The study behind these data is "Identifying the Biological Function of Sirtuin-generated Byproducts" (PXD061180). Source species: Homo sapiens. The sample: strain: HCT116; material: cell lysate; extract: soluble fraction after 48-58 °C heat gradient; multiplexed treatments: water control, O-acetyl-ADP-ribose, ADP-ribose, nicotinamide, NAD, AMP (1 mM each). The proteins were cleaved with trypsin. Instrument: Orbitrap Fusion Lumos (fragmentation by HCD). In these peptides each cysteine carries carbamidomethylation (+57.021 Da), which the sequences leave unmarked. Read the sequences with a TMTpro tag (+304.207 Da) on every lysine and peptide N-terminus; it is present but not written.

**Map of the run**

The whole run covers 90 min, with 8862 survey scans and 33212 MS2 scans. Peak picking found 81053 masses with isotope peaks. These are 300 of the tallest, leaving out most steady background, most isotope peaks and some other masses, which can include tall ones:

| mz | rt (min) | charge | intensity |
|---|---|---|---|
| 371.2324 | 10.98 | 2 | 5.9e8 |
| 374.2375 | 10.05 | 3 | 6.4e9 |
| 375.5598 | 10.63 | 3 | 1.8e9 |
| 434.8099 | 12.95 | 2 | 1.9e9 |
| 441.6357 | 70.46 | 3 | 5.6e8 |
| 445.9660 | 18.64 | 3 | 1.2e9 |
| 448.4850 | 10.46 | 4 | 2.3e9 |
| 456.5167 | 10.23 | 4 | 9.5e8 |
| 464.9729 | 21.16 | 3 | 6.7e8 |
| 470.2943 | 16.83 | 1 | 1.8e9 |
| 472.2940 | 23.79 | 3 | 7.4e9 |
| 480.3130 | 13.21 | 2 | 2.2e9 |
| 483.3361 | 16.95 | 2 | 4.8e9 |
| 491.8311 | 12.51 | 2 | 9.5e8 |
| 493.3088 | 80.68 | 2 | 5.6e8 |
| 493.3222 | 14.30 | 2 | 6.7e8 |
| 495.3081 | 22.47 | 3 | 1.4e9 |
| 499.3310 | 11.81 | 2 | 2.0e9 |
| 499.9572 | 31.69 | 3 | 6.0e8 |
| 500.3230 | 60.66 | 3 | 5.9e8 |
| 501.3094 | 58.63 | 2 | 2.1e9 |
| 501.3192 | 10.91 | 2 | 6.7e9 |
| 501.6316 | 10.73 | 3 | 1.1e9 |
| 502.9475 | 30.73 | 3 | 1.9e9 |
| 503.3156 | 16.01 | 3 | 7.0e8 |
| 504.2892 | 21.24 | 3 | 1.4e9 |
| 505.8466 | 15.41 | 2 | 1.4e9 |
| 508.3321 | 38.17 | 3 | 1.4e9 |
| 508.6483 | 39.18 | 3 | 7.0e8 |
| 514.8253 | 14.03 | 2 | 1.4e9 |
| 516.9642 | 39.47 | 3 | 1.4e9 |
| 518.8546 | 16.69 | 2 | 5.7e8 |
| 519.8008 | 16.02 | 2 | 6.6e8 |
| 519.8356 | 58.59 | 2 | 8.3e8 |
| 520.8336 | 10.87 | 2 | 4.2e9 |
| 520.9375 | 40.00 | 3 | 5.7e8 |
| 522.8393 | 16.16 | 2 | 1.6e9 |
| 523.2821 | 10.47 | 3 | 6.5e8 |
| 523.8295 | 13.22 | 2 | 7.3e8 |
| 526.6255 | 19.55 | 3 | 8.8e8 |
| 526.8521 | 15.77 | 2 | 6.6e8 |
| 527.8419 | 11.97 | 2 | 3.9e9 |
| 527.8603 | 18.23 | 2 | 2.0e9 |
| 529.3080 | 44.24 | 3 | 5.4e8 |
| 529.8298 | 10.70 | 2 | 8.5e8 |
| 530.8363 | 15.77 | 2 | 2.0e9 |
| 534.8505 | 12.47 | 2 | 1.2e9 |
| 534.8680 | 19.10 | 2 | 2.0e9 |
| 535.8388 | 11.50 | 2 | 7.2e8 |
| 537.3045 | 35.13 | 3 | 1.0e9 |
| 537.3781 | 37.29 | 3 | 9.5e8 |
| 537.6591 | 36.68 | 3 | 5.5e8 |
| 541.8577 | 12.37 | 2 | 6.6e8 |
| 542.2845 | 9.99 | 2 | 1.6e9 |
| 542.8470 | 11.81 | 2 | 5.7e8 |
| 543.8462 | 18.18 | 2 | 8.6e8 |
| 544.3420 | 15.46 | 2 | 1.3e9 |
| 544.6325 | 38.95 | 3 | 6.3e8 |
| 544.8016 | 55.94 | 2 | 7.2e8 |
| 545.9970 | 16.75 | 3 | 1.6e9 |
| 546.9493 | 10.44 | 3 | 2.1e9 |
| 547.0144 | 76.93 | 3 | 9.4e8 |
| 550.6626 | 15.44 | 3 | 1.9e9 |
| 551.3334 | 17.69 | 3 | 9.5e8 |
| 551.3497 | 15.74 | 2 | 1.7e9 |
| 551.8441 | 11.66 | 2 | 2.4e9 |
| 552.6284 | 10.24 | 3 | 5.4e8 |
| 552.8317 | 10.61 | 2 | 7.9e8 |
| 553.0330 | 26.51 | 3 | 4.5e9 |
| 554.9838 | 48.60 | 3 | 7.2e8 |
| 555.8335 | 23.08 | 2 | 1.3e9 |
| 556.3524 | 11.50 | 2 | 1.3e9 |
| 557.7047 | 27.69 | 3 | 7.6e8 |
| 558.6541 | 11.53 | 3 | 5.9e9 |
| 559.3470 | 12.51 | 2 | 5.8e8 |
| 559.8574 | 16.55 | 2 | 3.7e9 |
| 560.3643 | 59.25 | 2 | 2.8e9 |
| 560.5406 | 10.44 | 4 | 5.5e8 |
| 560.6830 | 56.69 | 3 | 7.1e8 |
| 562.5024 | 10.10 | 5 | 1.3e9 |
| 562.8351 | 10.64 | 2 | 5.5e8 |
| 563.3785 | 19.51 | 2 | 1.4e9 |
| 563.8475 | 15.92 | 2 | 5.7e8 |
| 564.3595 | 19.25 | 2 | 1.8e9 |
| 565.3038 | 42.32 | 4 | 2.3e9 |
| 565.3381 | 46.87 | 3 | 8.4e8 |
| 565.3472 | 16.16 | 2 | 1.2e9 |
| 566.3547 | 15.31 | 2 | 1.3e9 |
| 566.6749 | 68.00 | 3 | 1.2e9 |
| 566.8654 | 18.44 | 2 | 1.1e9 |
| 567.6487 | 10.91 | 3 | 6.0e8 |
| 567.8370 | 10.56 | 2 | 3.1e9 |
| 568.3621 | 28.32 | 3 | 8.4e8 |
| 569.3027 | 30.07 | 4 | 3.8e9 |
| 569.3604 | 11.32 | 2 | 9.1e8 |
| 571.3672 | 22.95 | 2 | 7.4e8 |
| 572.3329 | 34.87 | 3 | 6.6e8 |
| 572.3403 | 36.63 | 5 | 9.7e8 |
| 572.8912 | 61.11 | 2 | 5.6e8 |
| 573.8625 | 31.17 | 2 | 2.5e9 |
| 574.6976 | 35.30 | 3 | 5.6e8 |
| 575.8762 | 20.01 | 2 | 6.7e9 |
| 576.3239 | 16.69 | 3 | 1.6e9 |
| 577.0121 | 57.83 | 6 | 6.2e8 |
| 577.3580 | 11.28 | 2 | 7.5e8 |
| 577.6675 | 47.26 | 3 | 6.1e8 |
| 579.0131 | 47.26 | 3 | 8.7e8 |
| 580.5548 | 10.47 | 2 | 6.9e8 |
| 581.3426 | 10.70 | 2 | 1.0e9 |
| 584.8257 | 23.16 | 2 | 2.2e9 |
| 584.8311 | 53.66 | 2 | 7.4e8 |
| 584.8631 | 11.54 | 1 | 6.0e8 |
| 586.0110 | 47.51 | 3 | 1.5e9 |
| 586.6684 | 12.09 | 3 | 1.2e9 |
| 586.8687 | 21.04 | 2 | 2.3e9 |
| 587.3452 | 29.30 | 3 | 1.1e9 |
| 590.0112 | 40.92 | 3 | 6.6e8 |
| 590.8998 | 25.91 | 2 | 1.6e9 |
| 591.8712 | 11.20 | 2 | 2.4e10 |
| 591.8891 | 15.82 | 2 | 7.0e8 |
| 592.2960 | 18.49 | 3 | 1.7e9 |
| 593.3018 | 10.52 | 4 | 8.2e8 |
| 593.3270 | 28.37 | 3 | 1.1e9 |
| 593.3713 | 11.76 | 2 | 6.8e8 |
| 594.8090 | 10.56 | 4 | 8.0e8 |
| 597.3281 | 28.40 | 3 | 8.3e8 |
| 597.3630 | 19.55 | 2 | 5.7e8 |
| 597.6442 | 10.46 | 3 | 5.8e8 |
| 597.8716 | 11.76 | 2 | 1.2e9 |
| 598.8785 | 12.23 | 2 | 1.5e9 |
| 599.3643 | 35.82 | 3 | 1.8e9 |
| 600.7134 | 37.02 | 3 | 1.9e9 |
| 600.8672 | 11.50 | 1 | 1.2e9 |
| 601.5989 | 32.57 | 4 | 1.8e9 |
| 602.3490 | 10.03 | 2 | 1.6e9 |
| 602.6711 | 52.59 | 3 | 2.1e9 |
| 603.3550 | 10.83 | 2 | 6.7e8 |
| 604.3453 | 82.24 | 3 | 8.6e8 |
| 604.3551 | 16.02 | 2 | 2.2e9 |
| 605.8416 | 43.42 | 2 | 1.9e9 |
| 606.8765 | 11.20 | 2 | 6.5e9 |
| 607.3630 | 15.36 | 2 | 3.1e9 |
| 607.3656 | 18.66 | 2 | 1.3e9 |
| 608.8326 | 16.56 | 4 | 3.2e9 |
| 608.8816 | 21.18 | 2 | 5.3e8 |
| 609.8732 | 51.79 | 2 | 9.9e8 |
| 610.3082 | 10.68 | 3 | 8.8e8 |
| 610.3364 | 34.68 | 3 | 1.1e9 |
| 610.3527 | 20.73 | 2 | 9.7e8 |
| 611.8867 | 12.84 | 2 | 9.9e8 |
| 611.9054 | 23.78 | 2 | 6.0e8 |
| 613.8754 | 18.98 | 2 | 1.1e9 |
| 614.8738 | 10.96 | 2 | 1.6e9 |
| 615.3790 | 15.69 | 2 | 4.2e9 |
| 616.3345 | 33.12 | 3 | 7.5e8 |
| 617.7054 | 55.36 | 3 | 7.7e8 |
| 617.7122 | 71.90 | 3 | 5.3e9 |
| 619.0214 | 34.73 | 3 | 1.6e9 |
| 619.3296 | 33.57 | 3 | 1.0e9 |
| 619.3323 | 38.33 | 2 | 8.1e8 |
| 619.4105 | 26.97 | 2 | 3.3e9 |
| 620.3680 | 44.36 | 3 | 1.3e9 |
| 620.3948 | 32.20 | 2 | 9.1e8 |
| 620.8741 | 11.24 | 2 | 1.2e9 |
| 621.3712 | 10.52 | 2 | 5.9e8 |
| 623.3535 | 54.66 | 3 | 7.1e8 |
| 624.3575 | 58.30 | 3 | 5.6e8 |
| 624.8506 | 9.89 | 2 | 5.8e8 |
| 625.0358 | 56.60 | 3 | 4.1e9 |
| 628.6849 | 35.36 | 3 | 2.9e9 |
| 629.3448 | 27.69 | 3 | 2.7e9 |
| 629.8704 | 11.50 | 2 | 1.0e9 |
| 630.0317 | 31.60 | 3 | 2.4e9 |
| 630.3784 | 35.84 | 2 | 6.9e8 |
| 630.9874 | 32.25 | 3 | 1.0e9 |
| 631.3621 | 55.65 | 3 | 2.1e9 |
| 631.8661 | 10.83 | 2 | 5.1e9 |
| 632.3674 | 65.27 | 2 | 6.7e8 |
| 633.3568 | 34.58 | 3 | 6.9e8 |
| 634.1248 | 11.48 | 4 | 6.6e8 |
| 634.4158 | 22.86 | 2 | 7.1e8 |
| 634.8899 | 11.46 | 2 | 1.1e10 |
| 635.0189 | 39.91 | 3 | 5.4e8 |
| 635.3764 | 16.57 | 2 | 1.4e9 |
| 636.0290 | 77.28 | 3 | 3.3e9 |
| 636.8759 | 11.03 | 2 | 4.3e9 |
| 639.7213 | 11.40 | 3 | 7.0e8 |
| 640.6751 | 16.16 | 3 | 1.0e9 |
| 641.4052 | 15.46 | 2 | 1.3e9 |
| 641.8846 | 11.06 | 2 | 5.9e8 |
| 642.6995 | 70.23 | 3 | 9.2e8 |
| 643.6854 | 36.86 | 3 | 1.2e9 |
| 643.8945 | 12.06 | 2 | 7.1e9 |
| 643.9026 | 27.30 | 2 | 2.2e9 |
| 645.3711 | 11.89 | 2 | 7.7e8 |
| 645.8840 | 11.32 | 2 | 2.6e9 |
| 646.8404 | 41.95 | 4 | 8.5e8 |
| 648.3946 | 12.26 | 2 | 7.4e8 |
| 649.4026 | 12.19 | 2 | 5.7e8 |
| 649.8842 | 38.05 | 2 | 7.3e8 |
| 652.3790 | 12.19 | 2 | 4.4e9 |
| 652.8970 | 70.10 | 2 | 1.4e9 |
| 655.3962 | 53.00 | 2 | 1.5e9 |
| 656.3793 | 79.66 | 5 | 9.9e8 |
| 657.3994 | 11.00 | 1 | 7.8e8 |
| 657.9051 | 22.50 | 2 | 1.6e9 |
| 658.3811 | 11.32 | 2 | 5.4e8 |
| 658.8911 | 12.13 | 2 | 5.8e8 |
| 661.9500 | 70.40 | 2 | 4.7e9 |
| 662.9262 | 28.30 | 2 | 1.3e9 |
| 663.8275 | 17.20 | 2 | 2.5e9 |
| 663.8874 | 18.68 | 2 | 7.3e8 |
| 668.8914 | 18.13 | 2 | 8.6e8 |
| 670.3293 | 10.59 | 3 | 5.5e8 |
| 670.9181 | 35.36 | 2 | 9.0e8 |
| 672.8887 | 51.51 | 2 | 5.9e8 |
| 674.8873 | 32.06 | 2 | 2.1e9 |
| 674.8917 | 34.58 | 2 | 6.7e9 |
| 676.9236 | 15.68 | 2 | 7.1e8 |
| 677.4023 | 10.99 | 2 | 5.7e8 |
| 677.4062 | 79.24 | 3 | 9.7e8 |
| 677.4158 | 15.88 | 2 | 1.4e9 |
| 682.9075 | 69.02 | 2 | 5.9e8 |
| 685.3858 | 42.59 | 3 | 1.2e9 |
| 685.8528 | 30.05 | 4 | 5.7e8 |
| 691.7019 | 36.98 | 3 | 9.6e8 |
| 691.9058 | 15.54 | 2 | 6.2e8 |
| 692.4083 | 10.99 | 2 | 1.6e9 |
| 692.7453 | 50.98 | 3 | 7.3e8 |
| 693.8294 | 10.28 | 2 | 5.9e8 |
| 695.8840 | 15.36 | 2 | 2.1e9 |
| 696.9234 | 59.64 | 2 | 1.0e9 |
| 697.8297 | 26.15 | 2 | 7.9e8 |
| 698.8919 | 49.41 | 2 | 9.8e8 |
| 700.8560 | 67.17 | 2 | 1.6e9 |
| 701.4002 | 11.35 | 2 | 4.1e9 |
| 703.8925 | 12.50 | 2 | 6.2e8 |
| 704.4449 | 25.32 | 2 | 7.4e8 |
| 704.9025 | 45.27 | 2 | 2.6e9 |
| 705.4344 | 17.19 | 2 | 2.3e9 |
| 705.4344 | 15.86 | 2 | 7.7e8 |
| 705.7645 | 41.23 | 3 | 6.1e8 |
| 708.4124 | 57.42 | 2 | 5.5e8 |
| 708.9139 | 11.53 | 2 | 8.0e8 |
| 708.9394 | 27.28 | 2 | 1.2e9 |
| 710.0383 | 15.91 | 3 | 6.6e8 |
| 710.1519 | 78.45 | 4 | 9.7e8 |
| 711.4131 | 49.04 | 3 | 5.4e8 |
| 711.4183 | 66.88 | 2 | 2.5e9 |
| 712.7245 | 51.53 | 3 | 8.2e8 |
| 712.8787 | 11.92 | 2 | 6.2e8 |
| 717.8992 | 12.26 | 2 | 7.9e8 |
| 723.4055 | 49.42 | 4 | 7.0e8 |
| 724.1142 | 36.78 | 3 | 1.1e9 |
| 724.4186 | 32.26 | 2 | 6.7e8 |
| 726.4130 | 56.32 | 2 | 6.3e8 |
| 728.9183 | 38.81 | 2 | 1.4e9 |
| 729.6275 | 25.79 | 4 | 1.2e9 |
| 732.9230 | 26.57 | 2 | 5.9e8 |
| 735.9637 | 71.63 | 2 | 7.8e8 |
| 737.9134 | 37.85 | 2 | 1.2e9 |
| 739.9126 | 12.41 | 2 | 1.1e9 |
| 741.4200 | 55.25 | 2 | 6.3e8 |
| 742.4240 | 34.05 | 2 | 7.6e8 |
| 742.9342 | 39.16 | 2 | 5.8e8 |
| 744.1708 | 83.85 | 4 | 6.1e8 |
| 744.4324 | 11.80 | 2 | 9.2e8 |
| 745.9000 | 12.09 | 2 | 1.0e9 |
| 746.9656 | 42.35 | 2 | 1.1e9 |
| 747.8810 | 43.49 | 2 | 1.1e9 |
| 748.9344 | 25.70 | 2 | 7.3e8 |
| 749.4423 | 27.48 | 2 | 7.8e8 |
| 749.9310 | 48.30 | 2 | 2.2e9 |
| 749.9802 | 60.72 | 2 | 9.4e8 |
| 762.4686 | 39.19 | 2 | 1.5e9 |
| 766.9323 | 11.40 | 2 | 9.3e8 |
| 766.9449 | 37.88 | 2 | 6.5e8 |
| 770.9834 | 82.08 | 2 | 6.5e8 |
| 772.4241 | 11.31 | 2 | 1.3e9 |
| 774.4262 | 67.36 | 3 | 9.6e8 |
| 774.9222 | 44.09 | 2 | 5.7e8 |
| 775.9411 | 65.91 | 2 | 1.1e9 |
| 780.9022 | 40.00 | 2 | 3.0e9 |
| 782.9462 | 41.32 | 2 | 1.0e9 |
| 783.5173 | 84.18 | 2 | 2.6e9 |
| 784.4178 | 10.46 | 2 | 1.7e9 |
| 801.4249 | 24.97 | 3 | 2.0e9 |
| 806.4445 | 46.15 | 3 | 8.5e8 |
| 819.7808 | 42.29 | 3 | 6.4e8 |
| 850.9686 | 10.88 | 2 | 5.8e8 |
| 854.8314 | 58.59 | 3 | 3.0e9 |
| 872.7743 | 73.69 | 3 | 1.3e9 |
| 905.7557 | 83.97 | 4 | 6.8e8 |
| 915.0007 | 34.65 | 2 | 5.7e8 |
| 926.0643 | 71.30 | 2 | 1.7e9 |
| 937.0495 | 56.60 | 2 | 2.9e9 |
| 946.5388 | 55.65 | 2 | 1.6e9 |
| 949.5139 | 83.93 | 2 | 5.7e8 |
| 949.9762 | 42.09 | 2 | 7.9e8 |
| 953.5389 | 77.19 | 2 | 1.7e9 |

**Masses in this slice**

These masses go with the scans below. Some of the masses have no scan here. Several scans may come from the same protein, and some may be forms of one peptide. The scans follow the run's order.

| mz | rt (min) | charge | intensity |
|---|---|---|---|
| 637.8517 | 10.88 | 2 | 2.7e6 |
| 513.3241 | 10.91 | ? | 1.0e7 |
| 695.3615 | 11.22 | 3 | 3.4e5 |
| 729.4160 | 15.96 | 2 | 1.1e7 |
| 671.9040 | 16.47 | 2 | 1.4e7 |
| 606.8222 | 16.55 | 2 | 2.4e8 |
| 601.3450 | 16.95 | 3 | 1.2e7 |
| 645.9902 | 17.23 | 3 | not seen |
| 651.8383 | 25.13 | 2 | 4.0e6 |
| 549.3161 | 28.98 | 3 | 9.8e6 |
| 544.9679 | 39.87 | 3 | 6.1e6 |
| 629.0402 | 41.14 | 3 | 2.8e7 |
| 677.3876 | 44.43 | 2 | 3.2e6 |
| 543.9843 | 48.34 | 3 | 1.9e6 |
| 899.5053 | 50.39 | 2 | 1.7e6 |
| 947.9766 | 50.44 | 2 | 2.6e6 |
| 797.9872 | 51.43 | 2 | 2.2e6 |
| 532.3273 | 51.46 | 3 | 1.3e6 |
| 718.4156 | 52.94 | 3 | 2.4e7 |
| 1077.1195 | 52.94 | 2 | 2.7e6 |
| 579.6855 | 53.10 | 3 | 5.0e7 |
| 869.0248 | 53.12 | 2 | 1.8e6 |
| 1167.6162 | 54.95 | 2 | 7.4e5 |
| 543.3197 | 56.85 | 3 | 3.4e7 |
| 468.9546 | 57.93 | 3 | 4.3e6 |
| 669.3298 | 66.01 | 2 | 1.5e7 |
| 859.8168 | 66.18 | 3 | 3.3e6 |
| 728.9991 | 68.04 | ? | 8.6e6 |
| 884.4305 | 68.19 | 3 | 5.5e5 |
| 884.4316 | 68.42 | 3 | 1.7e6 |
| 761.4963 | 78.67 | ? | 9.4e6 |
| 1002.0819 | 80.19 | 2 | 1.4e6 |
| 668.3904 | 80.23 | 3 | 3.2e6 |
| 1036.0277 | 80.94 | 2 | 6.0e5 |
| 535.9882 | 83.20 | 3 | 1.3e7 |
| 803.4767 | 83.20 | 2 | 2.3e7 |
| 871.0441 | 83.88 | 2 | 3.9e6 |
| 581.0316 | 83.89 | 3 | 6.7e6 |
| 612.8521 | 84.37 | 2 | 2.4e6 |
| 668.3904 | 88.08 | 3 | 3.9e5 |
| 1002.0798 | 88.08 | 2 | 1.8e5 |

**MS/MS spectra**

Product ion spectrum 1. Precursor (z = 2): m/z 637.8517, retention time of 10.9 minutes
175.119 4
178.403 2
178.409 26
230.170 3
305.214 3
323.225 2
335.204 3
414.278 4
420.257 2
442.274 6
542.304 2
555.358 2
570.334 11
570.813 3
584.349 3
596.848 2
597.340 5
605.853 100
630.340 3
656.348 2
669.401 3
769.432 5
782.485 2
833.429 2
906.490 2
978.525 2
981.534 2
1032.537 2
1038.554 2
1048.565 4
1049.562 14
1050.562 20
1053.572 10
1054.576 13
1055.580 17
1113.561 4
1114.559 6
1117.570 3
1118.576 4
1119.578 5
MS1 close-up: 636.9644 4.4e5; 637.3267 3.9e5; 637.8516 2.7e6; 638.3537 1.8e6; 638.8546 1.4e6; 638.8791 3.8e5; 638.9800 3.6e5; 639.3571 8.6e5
Putative IDs: {"HLNLGM[Oxidation]NR": 0.90}
Peaks accounted for:
- 175.119: y1
- 305.214: intact tag
- 414.278: a1
- 420.257: b5++
- 442.274: b1
- 542.304: y5-CH4SO
- 555.358: b2
- 605.853: parent-CH4SO++
- 656.348: y6-CH4SO
- 669.401: b3
- 769.432: y7-CH4SO
- 782.485: b4
- 833.429: y7

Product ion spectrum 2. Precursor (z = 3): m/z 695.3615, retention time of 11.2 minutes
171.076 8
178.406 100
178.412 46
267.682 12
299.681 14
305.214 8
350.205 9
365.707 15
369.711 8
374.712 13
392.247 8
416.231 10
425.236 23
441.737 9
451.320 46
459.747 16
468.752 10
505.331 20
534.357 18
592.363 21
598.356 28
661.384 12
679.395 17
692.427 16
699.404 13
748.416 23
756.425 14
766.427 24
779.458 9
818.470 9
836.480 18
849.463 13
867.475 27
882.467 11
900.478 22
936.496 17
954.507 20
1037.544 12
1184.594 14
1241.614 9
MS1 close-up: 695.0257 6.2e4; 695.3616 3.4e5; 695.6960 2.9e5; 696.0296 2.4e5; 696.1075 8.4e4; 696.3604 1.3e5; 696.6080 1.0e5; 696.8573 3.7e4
Putative IDs: {"SLSSSTSTEGSGTM[Oxidation]K": 0.99}
Peaks accounted for:
- 267.682: y2-CH4SO++
- 299.681: y2++
- 305.214: intact tag
- 350.205: y3++
- 369.711: y4-H2O++
- 392.247: b1
- 441.737: y6-H2O++
- 451.320: y1
- 505.331: b2
- 534.357: y2-CH4SO
- 592.363: b3
- 598.356: y2
- 661.384: b4-H2O
- 679.395: b4
- 692.427: y4-CH4SO
- 699.404: y3
- 748.416: b5-H2O
- 756.425: y4
- 766.427: b5
- 779.458: y5-CH4SO
- 836.480: y6-CH4SO
- 849.463: b6-H2O
- 867.475: b6
- 882.467: y6-H2O
- 900.478: y6
- 936.496: b7-H2O
- 954.507: b7
- 1037.544: b8-H2O
- 1184.594: b9
- 1241.614: b10

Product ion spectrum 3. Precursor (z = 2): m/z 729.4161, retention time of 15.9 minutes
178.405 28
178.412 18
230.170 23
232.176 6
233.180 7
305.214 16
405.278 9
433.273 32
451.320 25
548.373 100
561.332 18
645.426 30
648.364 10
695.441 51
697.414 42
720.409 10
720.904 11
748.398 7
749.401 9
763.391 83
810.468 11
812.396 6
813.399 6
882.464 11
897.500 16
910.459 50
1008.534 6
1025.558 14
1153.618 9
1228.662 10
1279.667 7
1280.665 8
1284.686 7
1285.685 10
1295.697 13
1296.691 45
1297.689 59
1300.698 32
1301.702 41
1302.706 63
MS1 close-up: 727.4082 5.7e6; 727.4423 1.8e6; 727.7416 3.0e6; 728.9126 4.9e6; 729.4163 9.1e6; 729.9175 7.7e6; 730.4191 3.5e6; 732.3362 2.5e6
Putative IDs: {"QQSDFPK": 0.99}
Peaks accounted for:
- 305.214: intact tag
- 405.278: a1
- 433.273: b1
- 451.320: y1
- 548.373: y2
- 561.332: b2
- 648.364: b3
- 695.441: y3
- 720.409: parent-H2O++
- 720.904: parent-NH3++
- 763.391: b4
- 810.468: y4
- 882.464: a5
- 897.500: y5
- 910.459: b5
- 1008.534: y6-NH3
- 1025.558: y6

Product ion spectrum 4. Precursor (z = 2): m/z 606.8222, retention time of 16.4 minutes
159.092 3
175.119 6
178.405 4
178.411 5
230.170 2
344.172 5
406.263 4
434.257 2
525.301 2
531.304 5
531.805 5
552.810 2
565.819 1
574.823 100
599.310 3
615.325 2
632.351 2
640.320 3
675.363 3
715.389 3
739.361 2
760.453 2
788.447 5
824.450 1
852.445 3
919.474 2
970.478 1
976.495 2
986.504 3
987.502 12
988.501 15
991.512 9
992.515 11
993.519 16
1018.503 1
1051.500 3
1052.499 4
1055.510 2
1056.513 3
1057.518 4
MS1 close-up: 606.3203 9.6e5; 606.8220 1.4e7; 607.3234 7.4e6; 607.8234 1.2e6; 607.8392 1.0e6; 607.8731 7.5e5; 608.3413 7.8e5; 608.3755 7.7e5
Putative IDs: {"EM[Oxidation]TGIWR": 0.80, "EM[Oxidation]TGLWR": 0.10}
Fragments explained for the first candidate:
- 159.092: Imm-W
- 175.119: y1
- 344.172: y2-NH3
- 406.263: a1
- 434.257: b1
- 531.304: y4
- 574.823: parent-CH4SO++
- 615.325: y5-NH3
- 632.351: y5
- 675.363: b4-CH4SO
- 715.389: y6-CH4SO
- 739.361: b4
- 788.447: b5-CH4SO
- 824.450: a5
- 852.445: b5

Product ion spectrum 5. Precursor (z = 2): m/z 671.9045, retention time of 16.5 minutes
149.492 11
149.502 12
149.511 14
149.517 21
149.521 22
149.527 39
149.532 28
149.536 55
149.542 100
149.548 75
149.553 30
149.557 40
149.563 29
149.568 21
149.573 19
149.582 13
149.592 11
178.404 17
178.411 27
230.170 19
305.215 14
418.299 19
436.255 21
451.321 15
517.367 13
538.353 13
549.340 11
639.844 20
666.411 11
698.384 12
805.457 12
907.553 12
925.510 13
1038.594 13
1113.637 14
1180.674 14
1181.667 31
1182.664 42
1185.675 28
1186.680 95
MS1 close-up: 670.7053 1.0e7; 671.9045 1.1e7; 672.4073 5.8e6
Putative IDs: {"IMNAASK": 0.90}
Peaks accounted for:
- 305.215: intact tag
- 418.299: b1
- 451.321: y1
- 538.353: y2
- 549.340: b2
- 805.457: b5
- 925.510: y6

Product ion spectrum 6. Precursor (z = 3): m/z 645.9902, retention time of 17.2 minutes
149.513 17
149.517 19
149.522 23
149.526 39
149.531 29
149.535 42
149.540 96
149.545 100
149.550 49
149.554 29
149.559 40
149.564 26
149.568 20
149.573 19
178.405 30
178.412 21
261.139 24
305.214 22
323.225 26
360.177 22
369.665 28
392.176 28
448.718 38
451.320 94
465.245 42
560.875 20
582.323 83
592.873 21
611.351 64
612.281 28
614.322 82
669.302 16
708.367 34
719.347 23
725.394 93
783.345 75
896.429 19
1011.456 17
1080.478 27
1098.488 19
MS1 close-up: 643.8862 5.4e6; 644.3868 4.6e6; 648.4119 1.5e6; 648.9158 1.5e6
Putative IDs: {"CM[Oxidation]GNIDSINCK": 0.99}
Peaks accounted for:
- 305.214: intact tag
- 451.320: y1
- 465.245: b1
- 611.351: y2
- 612.281: b2
- 669.302: b3
- 708.367: y3-NH3
- 719.347: b4-CH4SO
- 725.394: y3
- 783.345: b4
- 896.429: b5
- 1011.456: b6
- 1080.478: b7-H2O
- 1098.488: b7

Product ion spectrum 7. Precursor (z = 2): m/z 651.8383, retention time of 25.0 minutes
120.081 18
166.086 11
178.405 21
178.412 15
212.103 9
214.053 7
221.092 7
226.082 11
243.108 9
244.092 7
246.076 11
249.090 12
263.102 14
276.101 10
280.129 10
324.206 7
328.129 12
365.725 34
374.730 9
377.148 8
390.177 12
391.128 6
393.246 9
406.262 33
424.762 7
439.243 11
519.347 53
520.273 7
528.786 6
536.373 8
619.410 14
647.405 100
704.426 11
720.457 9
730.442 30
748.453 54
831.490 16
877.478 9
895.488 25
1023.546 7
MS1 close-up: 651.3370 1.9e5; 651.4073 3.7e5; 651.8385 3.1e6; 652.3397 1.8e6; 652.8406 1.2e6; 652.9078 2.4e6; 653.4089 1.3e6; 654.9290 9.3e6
Putative IDs: {"TLQTM[Oxidation]QNF": 0.99}
Peaks accounted for:
- 120.081: Imm-F
- 166.086: y1
- 243.108: internal QN
- 249.090: internal TM[Oxidation]
- 263.102: y2-NH3
- 276.101: internal M[Oxidation]Q
- 280.129: y2
- 377.148: internal QTM[Oxidation]
- 390.177: y3-H2O
- 406.262: b1
- 519.347: b2
- 619.410: a3
- 647.405: b3
- 720.457: a4
- 730.442: b4-H2O
- 748.453: b4
- 831.490: b5-CH4SO
- 877.478: b5-H2O
- 895.488: b5
- 1023.546: b6

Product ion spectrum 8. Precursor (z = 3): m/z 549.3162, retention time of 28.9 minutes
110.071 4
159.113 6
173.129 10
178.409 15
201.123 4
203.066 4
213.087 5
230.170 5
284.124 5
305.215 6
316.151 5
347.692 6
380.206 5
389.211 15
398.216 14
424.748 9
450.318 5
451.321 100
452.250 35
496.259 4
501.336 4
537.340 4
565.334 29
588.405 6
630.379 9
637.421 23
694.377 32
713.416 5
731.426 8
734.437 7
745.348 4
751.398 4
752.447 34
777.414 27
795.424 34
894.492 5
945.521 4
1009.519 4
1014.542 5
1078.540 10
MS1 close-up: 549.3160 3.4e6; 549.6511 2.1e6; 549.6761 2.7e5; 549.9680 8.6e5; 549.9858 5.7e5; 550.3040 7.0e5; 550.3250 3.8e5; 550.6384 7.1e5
Putative IDs: {"M[Oxidation]LETVDSVK": 0.99}
Peaks accounted for:
- 173.129: internal TV-CO
- 201.123: internal TV
- 203.066: internal DS
- 305.215: intact tag
- 316.151: internal TVD
- 451.321: y1
- 452.250: b1
- 501.336: b2-CH4SO
- 537.340: a2
- 565.334: b2
- 630.379: b3-CH4SO
- 637.421: y3
- 694.377: b3
- 731.426: b4-CH4SO
- 734.437: y4-H2O
- 752.447: y4
- 777.414: b4-H2O
- 795.424: b4
- 894.492: b5
- 945.521: b6-CH4SO
- 1009.519: b6
- 1078.540: b7-H2O

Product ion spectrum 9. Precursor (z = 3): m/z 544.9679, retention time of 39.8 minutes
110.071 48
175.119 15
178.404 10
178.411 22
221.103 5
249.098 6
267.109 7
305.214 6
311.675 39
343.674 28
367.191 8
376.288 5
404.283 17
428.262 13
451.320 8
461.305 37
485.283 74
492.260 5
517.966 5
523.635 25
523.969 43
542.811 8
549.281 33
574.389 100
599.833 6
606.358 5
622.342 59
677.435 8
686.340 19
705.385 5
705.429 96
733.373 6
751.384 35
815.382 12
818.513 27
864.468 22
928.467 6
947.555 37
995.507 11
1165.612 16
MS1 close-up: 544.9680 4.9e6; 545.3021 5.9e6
Putative IDs: {"VGLMLEHGGLM[Oxidation]R": 0.99}
Peaks accounted for:
- 110.071: Imm-H
- 175.119: y1
- 249.098: internal EH-H2O
- 267.109: internal EH
- 305.214: intact tag
- 311.675: y6-CH4SO++
- 343.674: y6++
- 376.288: a1
- 404.283: b1
- 428.262: y4-CH4SO
- 461.305: b2
- 485.283: y5-CH4SO
- 492.260: y4
- 523.635: parent-CH4SO+++
- 523.969: parent-CH4SO+++ isotope
- 542.811: b7++
- 549.281: y5
- 574.389: b3
- 599.833: b9++
- 622.342: y6-CH4SO
- 677.435: a4
- 686.340: y6
- 705.429: b4
- 751.384: y7-CH4SO
- 815.382: y7
- 818.513: b5
- 864.468: y8-CH4SO
- 928.467: y8
- 947.555: b6
- 995.507: y9-CH4SO
- 1165.612: y11-CH4SO

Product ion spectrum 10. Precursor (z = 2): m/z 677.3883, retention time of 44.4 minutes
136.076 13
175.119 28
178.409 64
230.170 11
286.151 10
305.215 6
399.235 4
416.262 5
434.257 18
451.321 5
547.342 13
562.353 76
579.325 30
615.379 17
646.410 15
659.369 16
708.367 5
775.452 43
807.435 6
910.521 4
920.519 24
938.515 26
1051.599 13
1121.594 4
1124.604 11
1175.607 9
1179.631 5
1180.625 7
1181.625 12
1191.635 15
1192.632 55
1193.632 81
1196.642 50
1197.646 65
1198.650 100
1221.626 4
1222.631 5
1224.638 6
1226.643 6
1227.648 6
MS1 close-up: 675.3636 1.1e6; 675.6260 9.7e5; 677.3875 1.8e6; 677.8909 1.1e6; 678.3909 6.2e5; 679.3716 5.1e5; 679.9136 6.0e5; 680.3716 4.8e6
Putative IDs: {"ELVEYLQR": 0.99}
Peaks accounted for:
- 136.076: Imm-Y
- 175.119: y1
- 286.151: y2-NH3
- 305.215: intact tag
- 399.235: y3-NH3
- 416.262: y3
- 434.257: b1
- 547.342: b2
- 579.325: y4
- 646.410: b3
- 708.367: y5
- 775.452: b4
- 807.435: y6
- 910.521: a5
- 920.519: y7
- 938.515: b5
- 1051.599: b6

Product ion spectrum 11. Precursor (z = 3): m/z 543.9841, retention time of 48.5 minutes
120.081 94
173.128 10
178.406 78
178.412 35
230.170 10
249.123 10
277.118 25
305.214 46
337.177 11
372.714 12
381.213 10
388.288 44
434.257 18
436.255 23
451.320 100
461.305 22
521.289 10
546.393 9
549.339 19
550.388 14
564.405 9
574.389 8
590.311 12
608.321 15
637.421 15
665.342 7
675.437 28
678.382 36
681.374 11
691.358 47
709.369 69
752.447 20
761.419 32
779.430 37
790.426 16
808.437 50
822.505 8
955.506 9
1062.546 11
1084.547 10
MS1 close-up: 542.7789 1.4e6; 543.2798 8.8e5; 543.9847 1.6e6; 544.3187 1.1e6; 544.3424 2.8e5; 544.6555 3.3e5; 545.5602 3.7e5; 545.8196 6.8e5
Against scan 8, this peptide measures about 16.00 Da lighter. Shared peaks include that scan's y1, y3 and y4. Shifted by that mass: scan 8's b1 to 436.255, b2 to 549.339, b3 to 678.382, b4 to 779.430.
Putative IDs: {"MLETVDSVK": 0.99}
Peaks accounted for:
- 305.214: intact tag
- 436.255: b1
- 451.320: y1
- 549.339: b2
- 550.388: y2
- 637.421: y3
- 678.382: b3
- 752.447: y4
- 761.419: b4-H2O
- 779.430: b4
- 1062.546: b7-H2O

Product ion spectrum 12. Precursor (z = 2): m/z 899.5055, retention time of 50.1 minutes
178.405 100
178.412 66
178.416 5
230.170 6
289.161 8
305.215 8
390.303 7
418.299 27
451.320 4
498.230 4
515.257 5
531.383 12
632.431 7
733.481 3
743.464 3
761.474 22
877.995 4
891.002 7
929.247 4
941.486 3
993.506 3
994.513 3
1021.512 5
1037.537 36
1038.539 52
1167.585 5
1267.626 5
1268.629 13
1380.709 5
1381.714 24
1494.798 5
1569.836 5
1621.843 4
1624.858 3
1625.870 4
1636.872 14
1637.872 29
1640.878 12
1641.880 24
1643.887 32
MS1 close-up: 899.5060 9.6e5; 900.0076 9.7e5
Putative IDs: {"LLTEPPLNTPENR": 0.99}
Peaks accounted for:
- 289.161: y2
- 305.215: intact tag
- 390.303: a1
- 418.299: b1
- 498.230: y4-NH3
- 515.257: y4
- 531.383: b2
- 632.431: b3
- 733.481: a4
- 743.464: b4-H2O
- 761.474: b4
- 1037.537: y9
- 1267.626: y11
- 1380.709: y12

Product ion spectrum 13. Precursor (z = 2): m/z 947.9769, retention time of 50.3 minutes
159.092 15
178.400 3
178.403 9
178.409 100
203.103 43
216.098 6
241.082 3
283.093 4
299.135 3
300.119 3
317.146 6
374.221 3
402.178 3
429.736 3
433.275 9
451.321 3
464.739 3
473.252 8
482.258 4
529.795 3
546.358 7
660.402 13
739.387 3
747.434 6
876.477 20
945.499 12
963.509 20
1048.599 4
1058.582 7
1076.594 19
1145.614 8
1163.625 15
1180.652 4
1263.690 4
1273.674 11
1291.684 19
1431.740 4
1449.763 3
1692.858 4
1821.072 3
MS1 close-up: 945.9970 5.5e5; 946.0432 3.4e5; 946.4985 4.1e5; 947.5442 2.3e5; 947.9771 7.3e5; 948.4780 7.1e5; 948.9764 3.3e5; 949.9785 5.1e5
Putative IDs: {"QLNSESLSQWTNPS": 0.99}
Peaks accounted for:
- 159.092: Imm-W
- 203.103: y2
- 216.098: internal SQ
- 299.135: y3-H2O
- 300.119: y3-NH3
- 317.146: y3
- 402.178: internal SQW
- 433.275: b1
- 546.358: b2
- 660.402: b3
- 747.434: b4
- 876.477: b5
- 945.499: b6-H2O
- 963.509: b6
- 1048.599: a7
- 1058.582: b7-H2O
- 1076.594: b7
- 1145.614: b8-H2O
- 1163.625: b8
- 1263.690: a9
- 1273.674: b9-H2O
- 1291.684: b9
- 1692.858: b12

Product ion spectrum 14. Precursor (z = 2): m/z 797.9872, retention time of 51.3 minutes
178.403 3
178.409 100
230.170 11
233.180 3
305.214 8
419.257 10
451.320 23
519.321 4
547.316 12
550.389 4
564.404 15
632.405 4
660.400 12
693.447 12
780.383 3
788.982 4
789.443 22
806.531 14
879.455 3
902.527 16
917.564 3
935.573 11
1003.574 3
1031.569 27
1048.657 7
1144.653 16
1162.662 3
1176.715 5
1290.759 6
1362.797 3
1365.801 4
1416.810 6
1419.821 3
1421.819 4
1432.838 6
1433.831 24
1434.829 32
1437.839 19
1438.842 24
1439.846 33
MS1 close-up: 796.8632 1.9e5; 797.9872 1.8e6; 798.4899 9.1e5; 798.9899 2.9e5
Putative IDs: {"NQLELELK": 0.99}
Peaks accounted for:
- 305.214: intact tag
- 419.257: b1
- 451.320: y1
- 519.321: a2
- 547.316: b2
- 564.404: y2
- 632.405: a3
- 660.400: b3
- 693.447: y3
- 788.982: parent-H2O++
- 789.443: b4
- 806.531: y4
- 902.527: b5
- 917.564: y5-H2O
- 935.573: y5
- 1003.574: a6
- 1031.569: b6
- 1048.657: y6
- 1144.653: b7
- 1176.715: y7

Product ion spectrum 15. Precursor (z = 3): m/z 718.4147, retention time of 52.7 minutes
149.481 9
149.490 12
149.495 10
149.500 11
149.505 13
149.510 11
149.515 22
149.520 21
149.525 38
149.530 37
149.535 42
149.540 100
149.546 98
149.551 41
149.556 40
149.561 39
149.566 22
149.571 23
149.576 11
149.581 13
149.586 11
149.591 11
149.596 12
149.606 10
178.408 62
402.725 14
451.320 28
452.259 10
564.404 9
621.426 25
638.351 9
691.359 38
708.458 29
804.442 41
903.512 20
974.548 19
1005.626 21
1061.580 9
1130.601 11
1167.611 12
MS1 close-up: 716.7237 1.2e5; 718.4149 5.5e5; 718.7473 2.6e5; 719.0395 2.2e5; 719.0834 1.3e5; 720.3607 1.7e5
Putative IDs: {"EQEIVASSPSLSGLK": 0.99}
Peaks accounted for:
- 451.320: y1
- 564.404: y2
- 621.426: y3
- 691.359: b3
- 708.458: y4
- 804.442: b4
- 903.512: b5
- 974.548: b6
- 1005.626: y7
- 1061.580: b7
- 1130.601: b8-H2O

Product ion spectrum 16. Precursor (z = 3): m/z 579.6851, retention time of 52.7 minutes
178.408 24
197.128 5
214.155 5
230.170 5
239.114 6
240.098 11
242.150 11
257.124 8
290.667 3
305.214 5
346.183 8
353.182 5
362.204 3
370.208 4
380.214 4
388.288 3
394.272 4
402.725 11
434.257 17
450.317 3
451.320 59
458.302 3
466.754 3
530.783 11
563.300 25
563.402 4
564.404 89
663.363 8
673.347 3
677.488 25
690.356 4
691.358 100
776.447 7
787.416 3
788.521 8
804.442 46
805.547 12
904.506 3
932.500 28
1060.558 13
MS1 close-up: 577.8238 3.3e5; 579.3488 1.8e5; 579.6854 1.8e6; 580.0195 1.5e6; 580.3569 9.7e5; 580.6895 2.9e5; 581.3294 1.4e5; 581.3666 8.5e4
Putative IDs: {"EEQLQQILK": 0.99}
Peaks accounted for:
- 214.155: internal QL-CO
- 242.150: internal QL
- 257.124: internal QQ
- 305.214: intact tag
- 370.208: internal QLQ
- 434.257: b1
- 451.320: y1
- 563.300: b2
- 564.404: y2
- 663.363: a3
- 673.347: b3-H2O
- 677.488: y3
- 691.358: b3
- 776.447: a4
- 787.416: b4-NH3
- 788.521: y4-NH3
- 804.442: b4
- 805.547: y4
- 904.506: a5
- 932.500: b5
- 1060.558: b6

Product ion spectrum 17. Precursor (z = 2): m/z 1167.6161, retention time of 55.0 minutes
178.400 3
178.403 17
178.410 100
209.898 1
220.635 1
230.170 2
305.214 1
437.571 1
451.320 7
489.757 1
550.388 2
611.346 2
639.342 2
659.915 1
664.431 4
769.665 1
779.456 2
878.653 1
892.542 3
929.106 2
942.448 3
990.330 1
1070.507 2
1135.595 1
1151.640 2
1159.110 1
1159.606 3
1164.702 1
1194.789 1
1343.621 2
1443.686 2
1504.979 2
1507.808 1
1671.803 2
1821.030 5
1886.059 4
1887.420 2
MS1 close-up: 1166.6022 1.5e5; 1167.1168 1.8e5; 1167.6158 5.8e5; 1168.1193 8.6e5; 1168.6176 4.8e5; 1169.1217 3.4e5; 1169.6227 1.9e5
Putative IDs: {"GNYSTDQLCVLDNVK": 0.99}
Peaks accounted for:
- 305.214: intact tag
- 451.320: y1
- 550.388: y2
- 611.346: a3
- 639.342: b3
- 664.431: y3
- 779.456: y4
- 892.542: y5
- 942.448: b6
- 1070.507: b7
- 1151.640: y7
- 1159.110: parent-NH3++
- 1159.606: parent-NH3++ isotope
- 1343.621: b9
- 1507.808: y10

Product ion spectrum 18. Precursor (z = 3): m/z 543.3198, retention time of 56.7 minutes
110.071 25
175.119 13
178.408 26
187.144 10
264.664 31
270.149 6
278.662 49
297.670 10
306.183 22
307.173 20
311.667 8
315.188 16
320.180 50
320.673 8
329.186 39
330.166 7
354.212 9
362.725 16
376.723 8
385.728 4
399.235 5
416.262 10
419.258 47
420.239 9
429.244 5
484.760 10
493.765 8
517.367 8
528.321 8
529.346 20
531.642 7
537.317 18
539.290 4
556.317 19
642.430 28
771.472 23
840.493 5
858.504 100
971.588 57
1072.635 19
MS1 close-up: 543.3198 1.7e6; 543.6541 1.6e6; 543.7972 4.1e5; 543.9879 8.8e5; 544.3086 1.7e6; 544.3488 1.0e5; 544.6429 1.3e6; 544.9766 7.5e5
Putative IDs: {"NHTLSELLQLR": 0.99}
Peaks accounted for:
- 110.071: Imm-H
- 175.119: y1
- 270.149: b2-NH3++
- 278.662: b2++
- 320.180: b3-H2O++
- 320.673: b3-NH3++
- 329.186: b3++
- 330.166: internal LSE
- 376.723: b4-H2O++
- 385.728: b4++
- 399.235: y3-NH3
- 416.262: y3
- 419.258: b1
- 420.239: b5-H2O++
- 429.244: b5++
- 484.760: b6-H2O++
- 493.765: b6++
- 528.321: a2
- 529.346: y4
- 537.317: parent-H2O+++
- 539.290: b2-NH3
- 556.317: b2
- 642.430: y5
- 771.472: y6
- 840.493: y7-H2O
- 858.504: y7
- 971.588: y8
- 1072.635: y9

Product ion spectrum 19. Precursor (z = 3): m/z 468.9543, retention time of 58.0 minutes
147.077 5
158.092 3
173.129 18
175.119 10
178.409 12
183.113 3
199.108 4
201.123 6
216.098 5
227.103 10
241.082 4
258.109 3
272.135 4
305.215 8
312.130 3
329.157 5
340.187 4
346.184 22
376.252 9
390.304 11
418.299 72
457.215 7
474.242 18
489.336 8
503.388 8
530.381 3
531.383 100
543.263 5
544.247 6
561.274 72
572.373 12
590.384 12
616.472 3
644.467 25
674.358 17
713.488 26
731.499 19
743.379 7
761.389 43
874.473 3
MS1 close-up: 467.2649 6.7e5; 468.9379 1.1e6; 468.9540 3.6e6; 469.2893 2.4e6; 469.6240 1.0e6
Putative IDs: {"LLISLSQGNR": 0.99}
Peaks accounted for:
- 158.092: y1-NH3
- 173.129: internal IS-CO
- 175.119: y1
- 183.113: internal IS-H2O
- 201.123: internal IS
- 216.098: internal SQ
- 272.135: y2-NH3
- 305.215: intact tag
- 329.157: y3-NH3
- 346.184: y3
- 390.304: a1
- 418.299: b1
- 457.215: y4-NH3
- 474.242: y4
- 503.388: a2
- 531.383: b2
- 543.263: y5-H2O
- 544.247: y5-NH3
- 561.274: y5
- 616.472: a3
- 644.467: b3
- 674.358: y6
- 713.488: b4-H2O
- 731.499: b4
- 743.379: y7-H2O
- 761.389: y7
- 874.473: y8

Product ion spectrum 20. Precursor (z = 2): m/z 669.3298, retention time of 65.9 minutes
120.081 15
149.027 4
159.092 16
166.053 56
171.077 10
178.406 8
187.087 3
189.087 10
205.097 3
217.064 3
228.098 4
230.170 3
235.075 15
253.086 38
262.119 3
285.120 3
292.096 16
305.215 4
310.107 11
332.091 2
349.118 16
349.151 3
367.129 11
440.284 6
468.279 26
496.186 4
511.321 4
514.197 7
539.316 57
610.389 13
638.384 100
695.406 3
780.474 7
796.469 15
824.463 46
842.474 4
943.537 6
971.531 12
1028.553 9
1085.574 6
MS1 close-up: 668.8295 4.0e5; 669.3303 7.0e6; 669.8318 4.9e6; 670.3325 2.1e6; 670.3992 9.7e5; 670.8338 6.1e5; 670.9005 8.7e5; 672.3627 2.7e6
Putative IDs: {"YAVWFGGSM[Oxidation]": 0.99}
Peaks accounted for:
- 120.081: Imm-F
- 159.092: Imm-W
- 166.053: y1
- 189.087: y2-CH4SO
- 205.097: internal FG
- 235.075: y2-H2O
- 253.086: y2
- 262.119: internal FGG
- 292.096: y3-H2O
- 305.215: intact tag
- 310.107: y3
- 349.118: y4-H2O
- 349.151: internal FGGS
- 367.129: y4
- 440.284: a1
- 468.279: b1
- 496.186: y5-H2O
- 511.321: a2
- 514.197: y5
- 539.316: b2
- 610.389: a3
- 638.384: b3
- 796.469: a4
- 824.463: b4
- 943.537: a5
- 971.531: b5
- 1028.553: b6
- 1085.574: b7

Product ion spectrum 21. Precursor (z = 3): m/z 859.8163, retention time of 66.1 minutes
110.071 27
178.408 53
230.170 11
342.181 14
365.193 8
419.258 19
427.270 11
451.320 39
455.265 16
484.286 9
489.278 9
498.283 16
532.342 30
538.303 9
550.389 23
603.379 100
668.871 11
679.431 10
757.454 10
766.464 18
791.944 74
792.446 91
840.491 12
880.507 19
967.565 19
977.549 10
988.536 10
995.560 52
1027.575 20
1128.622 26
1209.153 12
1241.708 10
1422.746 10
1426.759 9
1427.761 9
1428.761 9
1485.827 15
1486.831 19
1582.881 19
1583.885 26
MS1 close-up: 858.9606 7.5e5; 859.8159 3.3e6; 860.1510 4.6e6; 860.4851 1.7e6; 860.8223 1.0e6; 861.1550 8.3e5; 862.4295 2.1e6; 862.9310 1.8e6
Putative IDs: {"NLAPGTHPPFITFNSEVK": 0.99}
Peaks accounted for:
- 110.071: Imm-H
- 342.181: internal PPF
- 419.258: b1
- 451.320: y1
- 455.265: internal PPFI
- 489.278: b7-H2O++
- 498.283: b7++
- 532.342: b2
- 550.389: y2
- 603.379: b3
- 668.871: b10++
- 679.431: y3
- 757.454: b5
- 766.464: y4
- 791.944: y11++
- 792.446: y11++ isotope
- 840.491: b6-H2O
- 880.507: y5
- 967.565: a7
- 977.549: b7-H2O
- 995.560: b7
- 1027.575: y6
- 1128.622: y7
- 1241.708: y8
- 1485.827: y10
- 1486.831: y10 isotope
- 1582.881: y11
- 1583.885: y11 isotope

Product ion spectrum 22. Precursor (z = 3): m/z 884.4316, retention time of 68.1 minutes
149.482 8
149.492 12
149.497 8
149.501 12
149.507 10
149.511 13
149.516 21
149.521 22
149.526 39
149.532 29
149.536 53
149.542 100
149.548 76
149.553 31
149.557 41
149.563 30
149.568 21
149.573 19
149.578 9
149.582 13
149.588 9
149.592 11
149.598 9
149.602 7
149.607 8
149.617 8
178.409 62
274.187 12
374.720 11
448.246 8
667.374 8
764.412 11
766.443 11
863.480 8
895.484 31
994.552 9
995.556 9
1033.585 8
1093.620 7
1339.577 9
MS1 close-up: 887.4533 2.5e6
Putative IDs: {"NFTVEVVGVGDTCSFAQM[Oxidation]DVR": 0.90}
Peaks accounted for:
- 274.187: y2
- 667.374: b3
- 766.443: b4
- 895.484: b5
- 994.552: b6
- 995.556: b6 isotope
- 1093.620: b7

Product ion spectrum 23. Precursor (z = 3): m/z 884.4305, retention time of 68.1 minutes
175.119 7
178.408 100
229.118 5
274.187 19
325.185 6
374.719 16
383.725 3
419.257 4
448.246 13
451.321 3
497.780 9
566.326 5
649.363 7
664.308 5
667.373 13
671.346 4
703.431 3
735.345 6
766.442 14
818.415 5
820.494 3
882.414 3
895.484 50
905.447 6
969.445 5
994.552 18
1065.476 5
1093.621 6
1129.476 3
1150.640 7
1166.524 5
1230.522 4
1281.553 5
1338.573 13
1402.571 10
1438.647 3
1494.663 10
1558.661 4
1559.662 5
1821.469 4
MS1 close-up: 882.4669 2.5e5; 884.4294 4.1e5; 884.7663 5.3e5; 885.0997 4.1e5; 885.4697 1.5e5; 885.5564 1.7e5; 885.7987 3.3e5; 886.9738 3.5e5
Same precursor as scan 22 and at about the same time. The peaks in common include that scan's b3, b4, b5, b6, b7 and y2.
Putative IDs: {"NFTVEVVGVGDTCSFAQM[Oxidation]DVR": 0.99}
Peaks accounted for:
- 175.119: y1
- 229.118: internal VE
- 274.187: y2
- 419.257: b1
- 566.326: b2
- 649.363: b3-H2O
- 664.308: y5
- 667.373: b3
- 671.346: y6-CH4SO
- 735.345: y6
- 766.442: b4
- 818.415: y7-CH4SO
- 882.414: y7
- 895.484: b5
- 905.447: y8-CH4SO
- 969.445: y8
- 994.552: b6
- 1065.476: y9-CH4SO
- 1093.621: b7
- 1129.476: y9
- 1150.640: b8
- 1166.524: y10-CH4SO
- 1230.522: y10
- 1281.553: y11-CH4SO
- 1338.573: y12-CH4SO
- 1402.571: y12
- 1494.663: y14-CH4SO
- 1558.661: y14
- 1559.662: y14 isotope

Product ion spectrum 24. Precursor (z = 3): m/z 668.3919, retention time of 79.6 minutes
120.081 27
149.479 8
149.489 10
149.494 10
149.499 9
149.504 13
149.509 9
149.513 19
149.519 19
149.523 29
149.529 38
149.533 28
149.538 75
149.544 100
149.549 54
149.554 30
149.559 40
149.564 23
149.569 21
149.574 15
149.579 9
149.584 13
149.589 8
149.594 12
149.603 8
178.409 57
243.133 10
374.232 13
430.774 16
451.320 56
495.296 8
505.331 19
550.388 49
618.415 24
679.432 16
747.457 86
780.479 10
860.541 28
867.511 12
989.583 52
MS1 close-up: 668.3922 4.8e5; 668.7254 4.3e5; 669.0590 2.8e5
Putative IDs: {"TVIEIEFSTEVK": 0.99}
Peaks accounted for:
- 120.081: Imm-F
- 451.320: y1
- 505.331: b2
- 550.388: y2
- 618.415: b3
- 679.432: y3
- 747.457: b4
- 780.479: y4
- 860.541: b5
- 867.511: y5
- 989.583: b6

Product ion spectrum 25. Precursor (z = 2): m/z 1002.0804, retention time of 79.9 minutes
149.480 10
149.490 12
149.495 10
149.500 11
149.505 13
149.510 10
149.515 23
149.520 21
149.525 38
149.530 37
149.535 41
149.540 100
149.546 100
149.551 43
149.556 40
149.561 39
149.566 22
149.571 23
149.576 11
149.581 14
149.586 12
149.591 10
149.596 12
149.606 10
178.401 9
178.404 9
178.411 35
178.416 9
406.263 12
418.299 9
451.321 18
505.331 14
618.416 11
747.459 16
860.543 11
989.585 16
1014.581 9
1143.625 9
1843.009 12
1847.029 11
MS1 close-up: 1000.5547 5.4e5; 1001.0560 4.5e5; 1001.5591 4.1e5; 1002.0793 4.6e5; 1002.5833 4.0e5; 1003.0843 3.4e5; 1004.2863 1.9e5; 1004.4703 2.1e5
The same neutral mass as scan 24, in a different charge state and at about the same time. Recurring here: scan 24's b2, b3, b4, b5, b6 and y1.
Putative IDs: {"TVIEIEFSTEVK": 0.90}
Peaks accounted for:
- 406.263: b1
- 451.321: y1
- 505.331: b2
- 618.416: b3
- 747.459: b4
- 860.543: b5
- 989.585: b6
- 1014.581: y6
- 1143.625: y7

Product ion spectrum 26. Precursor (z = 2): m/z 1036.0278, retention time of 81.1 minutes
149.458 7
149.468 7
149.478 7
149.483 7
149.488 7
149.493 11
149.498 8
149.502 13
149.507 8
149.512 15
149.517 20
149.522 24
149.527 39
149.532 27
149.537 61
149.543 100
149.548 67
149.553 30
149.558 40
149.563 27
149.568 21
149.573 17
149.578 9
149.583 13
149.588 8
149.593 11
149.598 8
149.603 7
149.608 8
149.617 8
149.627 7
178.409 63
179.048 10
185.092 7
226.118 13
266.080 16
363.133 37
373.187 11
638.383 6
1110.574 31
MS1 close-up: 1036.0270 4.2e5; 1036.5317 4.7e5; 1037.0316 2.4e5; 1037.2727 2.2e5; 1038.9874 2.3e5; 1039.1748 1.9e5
Putative IDs: {"LGYAGNTEPQFIIPSC": 0.50, "something else": 0.50}
Peaks accounted for:
- 179.048: y1
- 266.080: y2
- 363.133: y3
- 638.383: b3
- 1110.574: b8

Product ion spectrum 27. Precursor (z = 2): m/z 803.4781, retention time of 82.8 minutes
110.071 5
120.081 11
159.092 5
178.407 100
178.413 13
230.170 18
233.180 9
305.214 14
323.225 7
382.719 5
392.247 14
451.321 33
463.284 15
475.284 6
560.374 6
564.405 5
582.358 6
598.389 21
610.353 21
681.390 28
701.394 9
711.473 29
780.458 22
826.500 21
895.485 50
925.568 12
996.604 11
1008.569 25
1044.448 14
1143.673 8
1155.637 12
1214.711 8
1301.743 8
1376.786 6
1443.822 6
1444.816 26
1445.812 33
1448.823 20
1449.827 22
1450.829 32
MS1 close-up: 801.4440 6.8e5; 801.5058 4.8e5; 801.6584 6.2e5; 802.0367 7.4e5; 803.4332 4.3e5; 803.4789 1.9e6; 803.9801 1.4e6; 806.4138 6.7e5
Putative IDs: {"SAFAVDLFK": 0.99}
Peaks accounted for:
- 120.081: Imm-F
- 305.214: intact tag
- 392.247: b1
- 451.321: y1
- 463.284: b2
- 582.358: a3
- 598.389: y2
- 610.353: b3
- 681.390: b4
- 711.473: y3
- 780.458: b5
- 826.500: y4
- 895.485: b6
- 925.568: y5
- 996.604: y6
- 1008.569: b7
- 1143.673: y7
- 1155.637: b8
- 1214.711: y8

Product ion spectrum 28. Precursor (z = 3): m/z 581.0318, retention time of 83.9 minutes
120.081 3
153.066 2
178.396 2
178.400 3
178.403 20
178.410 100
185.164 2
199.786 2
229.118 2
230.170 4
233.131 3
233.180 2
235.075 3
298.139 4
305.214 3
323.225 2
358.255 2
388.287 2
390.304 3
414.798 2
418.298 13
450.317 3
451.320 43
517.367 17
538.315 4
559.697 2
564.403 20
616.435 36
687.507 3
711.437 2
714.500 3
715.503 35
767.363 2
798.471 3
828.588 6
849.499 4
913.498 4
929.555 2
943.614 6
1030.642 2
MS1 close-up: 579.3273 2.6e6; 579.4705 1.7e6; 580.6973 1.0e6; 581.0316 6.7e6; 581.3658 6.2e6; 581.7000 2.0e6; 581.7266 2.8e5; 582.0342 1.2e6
Putative IDs: {"IVVVLDSM[Oxidation]IK": 0.99}
Peaks accounted for:
- 229.118: internal LD
- 235.075: internal SM[Oxidation]
- 305.214: intact tag
- 390.304: a1
- 418.298: b1
- 451.320: y1
- 517.367: b2
- 559.697: parent-CH4SO+++
- 564.403: y2
- 616.435: b3
- 687.507: a4
- 711.437: y3
- 715.503: b4
- 798.471: y4
- 828.588: b5
- 849.499: y5-CH4SO
- 913.498: y5
- 943.614: b6
- 1030.642: b7

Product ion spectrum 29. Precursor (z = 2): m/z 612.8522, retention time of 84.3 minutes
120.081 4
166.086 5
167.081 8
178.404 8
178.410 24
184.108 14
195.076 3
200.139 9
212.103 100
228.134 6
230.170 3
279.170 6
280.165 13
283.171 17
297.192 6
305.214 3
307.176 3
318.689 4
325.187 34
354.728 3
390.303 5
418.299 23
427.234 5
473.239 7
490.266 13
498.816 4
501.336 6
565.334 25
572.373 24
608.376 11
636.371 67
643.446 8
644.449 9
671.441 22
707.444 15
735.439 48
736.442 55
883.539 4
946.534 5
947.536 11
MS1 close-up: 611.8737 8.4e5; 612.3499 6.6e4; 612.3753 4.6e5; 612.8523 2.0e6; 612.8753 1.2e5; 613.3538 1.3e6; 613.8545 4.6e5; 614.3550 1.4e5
Putative IDs: {"LM[Oxidation]AVPNLF": 0.99}
Peaks accounted for:
- 120.081: Imm-F
- 166.086: y1
- 279.170: y2
- 305.214: intact tag
- 325.187: internal PNL
- 390.303: a1
- 418.299: b1
- 473.239: y4-NH3
- 490.266: y4
- 501.336: b2-CH4SO
- 565.334: b2
- 572.373: b3-CH4SO
- 608.376: a3
- 636.371: b3
- 671.441: b4-CH4SO
- 707.444: a4
- 735.439: b4
- 946.534: b6

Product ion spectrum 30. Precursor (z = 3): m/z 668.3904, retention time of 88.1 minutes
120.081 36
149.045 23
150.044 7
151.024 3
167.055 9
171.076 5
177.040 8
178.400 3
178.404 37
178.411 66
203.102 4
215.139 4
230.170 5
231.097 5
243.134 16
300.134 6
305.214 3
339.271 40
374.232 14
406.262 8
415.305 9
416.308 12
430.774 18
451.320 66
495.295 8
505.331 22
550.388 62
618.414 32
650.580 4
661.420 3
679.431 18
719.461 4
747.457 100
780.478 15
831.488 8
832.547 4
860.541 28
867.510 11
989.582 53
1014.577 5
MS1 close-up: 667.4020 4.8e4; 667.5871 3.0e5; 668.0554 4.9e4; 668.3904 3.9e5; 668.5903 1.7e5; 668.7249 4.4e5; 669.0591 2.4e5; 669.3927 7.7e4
The same neutral mass as scan 25, in a different charge state, but 8 min later. Recurring here: that scan's b1, b2, b3, b4, b5, b6, y1 and y6.
Putative IDs: {"TVIEIEFSTEVK": 0.99}
Peaks accounted for:
- 120.081: Imm-F
- 203.102: internal TE-CO
- 215.139: internal IE-CO
- 231.097: internal TE
- 243.134: internal IE
- 305.214: intact tag
- 406.262: b1
- 451.320: y1
- 505.331: b2
- 550.388: y2
- 618.414: b3
- 661.420: y3-H2O
- 679.431: y3
- 719.461: a4
- 747.457: b4
- 780.478: y4
- 832.547: a5
- 860.541: b5
- 867.510: y5
- 989.582: b6
- 1014.577: y6

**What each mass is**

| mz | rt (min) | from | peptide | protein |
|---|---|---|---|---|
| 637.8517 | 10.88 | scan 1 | HLNLGM[Oxidation]NR | RSU1 |
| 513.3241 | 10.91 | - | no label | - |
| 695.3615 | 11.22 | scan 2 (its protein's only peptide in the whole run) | SLSSSTSTEGSGTM[Oxidation]K | NHSL1 (rests on one peptide) |
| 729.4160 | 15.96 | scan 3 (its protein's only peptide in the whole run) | QQSDFPK | DHX40 (rests on one peptide) |
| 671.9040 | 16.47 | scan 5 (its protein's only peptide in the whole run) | IMNAASK | CEP152 (rests on one peptide) |
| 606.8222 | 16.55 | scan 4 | EM[Oxidation]TGIWR (I or L uncertain) | CLIC4 (or a close relative) |
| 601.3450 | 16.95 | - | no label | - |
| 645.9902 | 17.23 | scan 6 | CM[Oxidation]GNIDSINCK | SERPINB5 |
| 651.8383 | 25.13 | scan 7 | TLQTM[Oxidation]QNF | CHMP2B |
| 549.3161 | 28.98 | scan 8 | M[Oxidation]LETVDSVK | PLPBP |
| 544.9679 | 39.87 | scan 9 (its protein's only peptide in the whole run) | VGLMLEHGGLM[Oxidation]R | CCDC85C (rests on one peptide) |
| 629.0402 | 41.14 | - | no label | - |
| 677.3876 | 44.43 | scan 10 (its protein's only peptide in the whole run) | ELVEYLQR | FASTKD3 (rests on one peptide) |
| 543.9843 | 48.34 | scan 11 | MLETVDSVK | PLPBP |
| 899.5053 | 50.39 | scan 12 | LLTEPPLNTPENR | ACTR3 |
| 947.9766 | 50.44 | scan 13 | QLNSESLSQWTNPS | SERPINB5 |
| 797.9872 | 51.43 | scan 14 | NQLELELK | a variant or close relative of CHMP2B |
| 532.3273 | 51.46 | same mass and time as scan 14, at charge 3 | NQLELELK | a variant or close relative of CHMP2B |
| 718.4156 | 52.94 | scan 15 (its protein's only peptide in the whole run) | EQEIVASSPSLSGLK | PRIM2 (rests on one peptide) |
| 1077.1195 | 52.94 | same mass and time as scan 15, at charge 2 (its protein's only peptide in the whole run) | EQEIVASSPSLSGLK | PRIM2 (rests on one peptide) |
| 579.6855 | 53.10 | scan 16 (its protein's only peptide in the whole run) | EEQLQQILK | MNAT1 (rests on one peptide) |
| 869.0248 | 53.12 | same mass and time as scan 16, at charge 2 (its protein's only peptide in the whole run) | EEQLQQILK | MNAT1 (rests on one peptide) |
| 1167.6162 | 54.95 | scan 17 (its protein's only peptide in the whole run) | GNYSTDQLCVLDNVK | HEATR3 (rests on one peptide) |
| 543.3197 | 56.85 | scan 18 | NHTLSELLQLR | TRIM47 |
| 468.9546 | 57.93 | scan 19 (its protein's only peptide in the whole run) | LLISLSQGNR | ANXA11 (rests on one peptide) |
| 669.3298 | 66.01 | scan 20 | YAVWFGGSM[Oxidation] | ACTR3 (or a close relative) |
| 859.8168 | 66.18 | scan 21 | NLAPGTHPPFITFNSEVK | CLIC4 |
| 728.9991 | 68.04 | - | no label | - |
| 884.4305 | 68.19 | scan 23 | NFTVEVVGVGDTCSFAQM[Oxidation]DVR | ATG9A |
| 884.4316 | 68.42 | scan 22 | NFTVEVVGVGDTCSFAQM[Oxidation]DVR | ATG9A |
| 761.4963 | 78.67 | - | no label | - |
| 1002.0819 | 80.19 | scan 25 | TVIEIEFSTEVK | WDR45B |
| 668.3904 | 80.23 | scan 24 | TVIEIEFSTEVK | WDR45B |
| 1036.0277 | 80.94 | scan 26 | LGYAGNTEPQFIIPSC (uncertain) | ACTR3 (or a close relative), if the peptide is right |
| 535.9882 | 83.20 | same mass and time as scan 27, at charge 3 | SAFAVDLFK | SERPINB5 |
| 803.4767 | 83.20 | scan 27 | SAFAVDLFK | SERPINB5 |
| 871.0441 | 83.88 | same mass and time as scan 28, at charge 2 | IVVVLDSM[Oxidation]IK | WDR45B |
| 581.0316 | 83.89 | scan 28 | IVVVLDSM[Oxidation]IK | WDR45B |
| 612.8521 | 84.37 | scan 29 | LM[Oxidation]AVPNLF | PLPBP |
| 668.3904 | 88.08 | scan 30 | TVIEIEFSTEVK | WDR45B |
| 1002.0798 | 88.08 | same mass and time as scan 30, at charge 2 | TVIEIEFSTEVK | WDR45B |

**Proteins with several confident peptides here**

- Scans 4 and 21: 2 peptides of Chloride intracellular channel protein 4 (CLIC4, Q9Y696). These scans cover residues 68-85 and 213-219 of its 253 residues. 1 of the peptides could also come from a close relative.
- Scans 6, 13 and 27: 3 peptides of Serpin B5 (SERPINB5, P36952). These scans cover residues 9-17, 205-215 and 249-262 of its 375 residues.
- Scans 7 and 14: 2 peptides of Charged multivesicular body protein 2b (CHMP2B, Q9UQN3) or of its close relatives.
- Scans 8, 11 and 29: 2 peptides of Pyridoxal phosphate homeostasis protein (PLPBP, O94903). These scans cover residues 105-121 of its 275 residues.
- Scans 12 and 20: 2 peptides of Actin-related protein 3 (ACTR3, P61158). These scans cover residues 111-123 and 375-383 of its 418 residues. 1 of the peptides could also come from a close relative. Scan 26 may belong here too.
- Scans 24, 25, 28 and 30: 2 peptides of WD repeat domain phosphoinositide-interacting protein 3 (WDR45B, Q5MNZ6). These scans cover residues 92-103 and 112-121 of its 344 residues.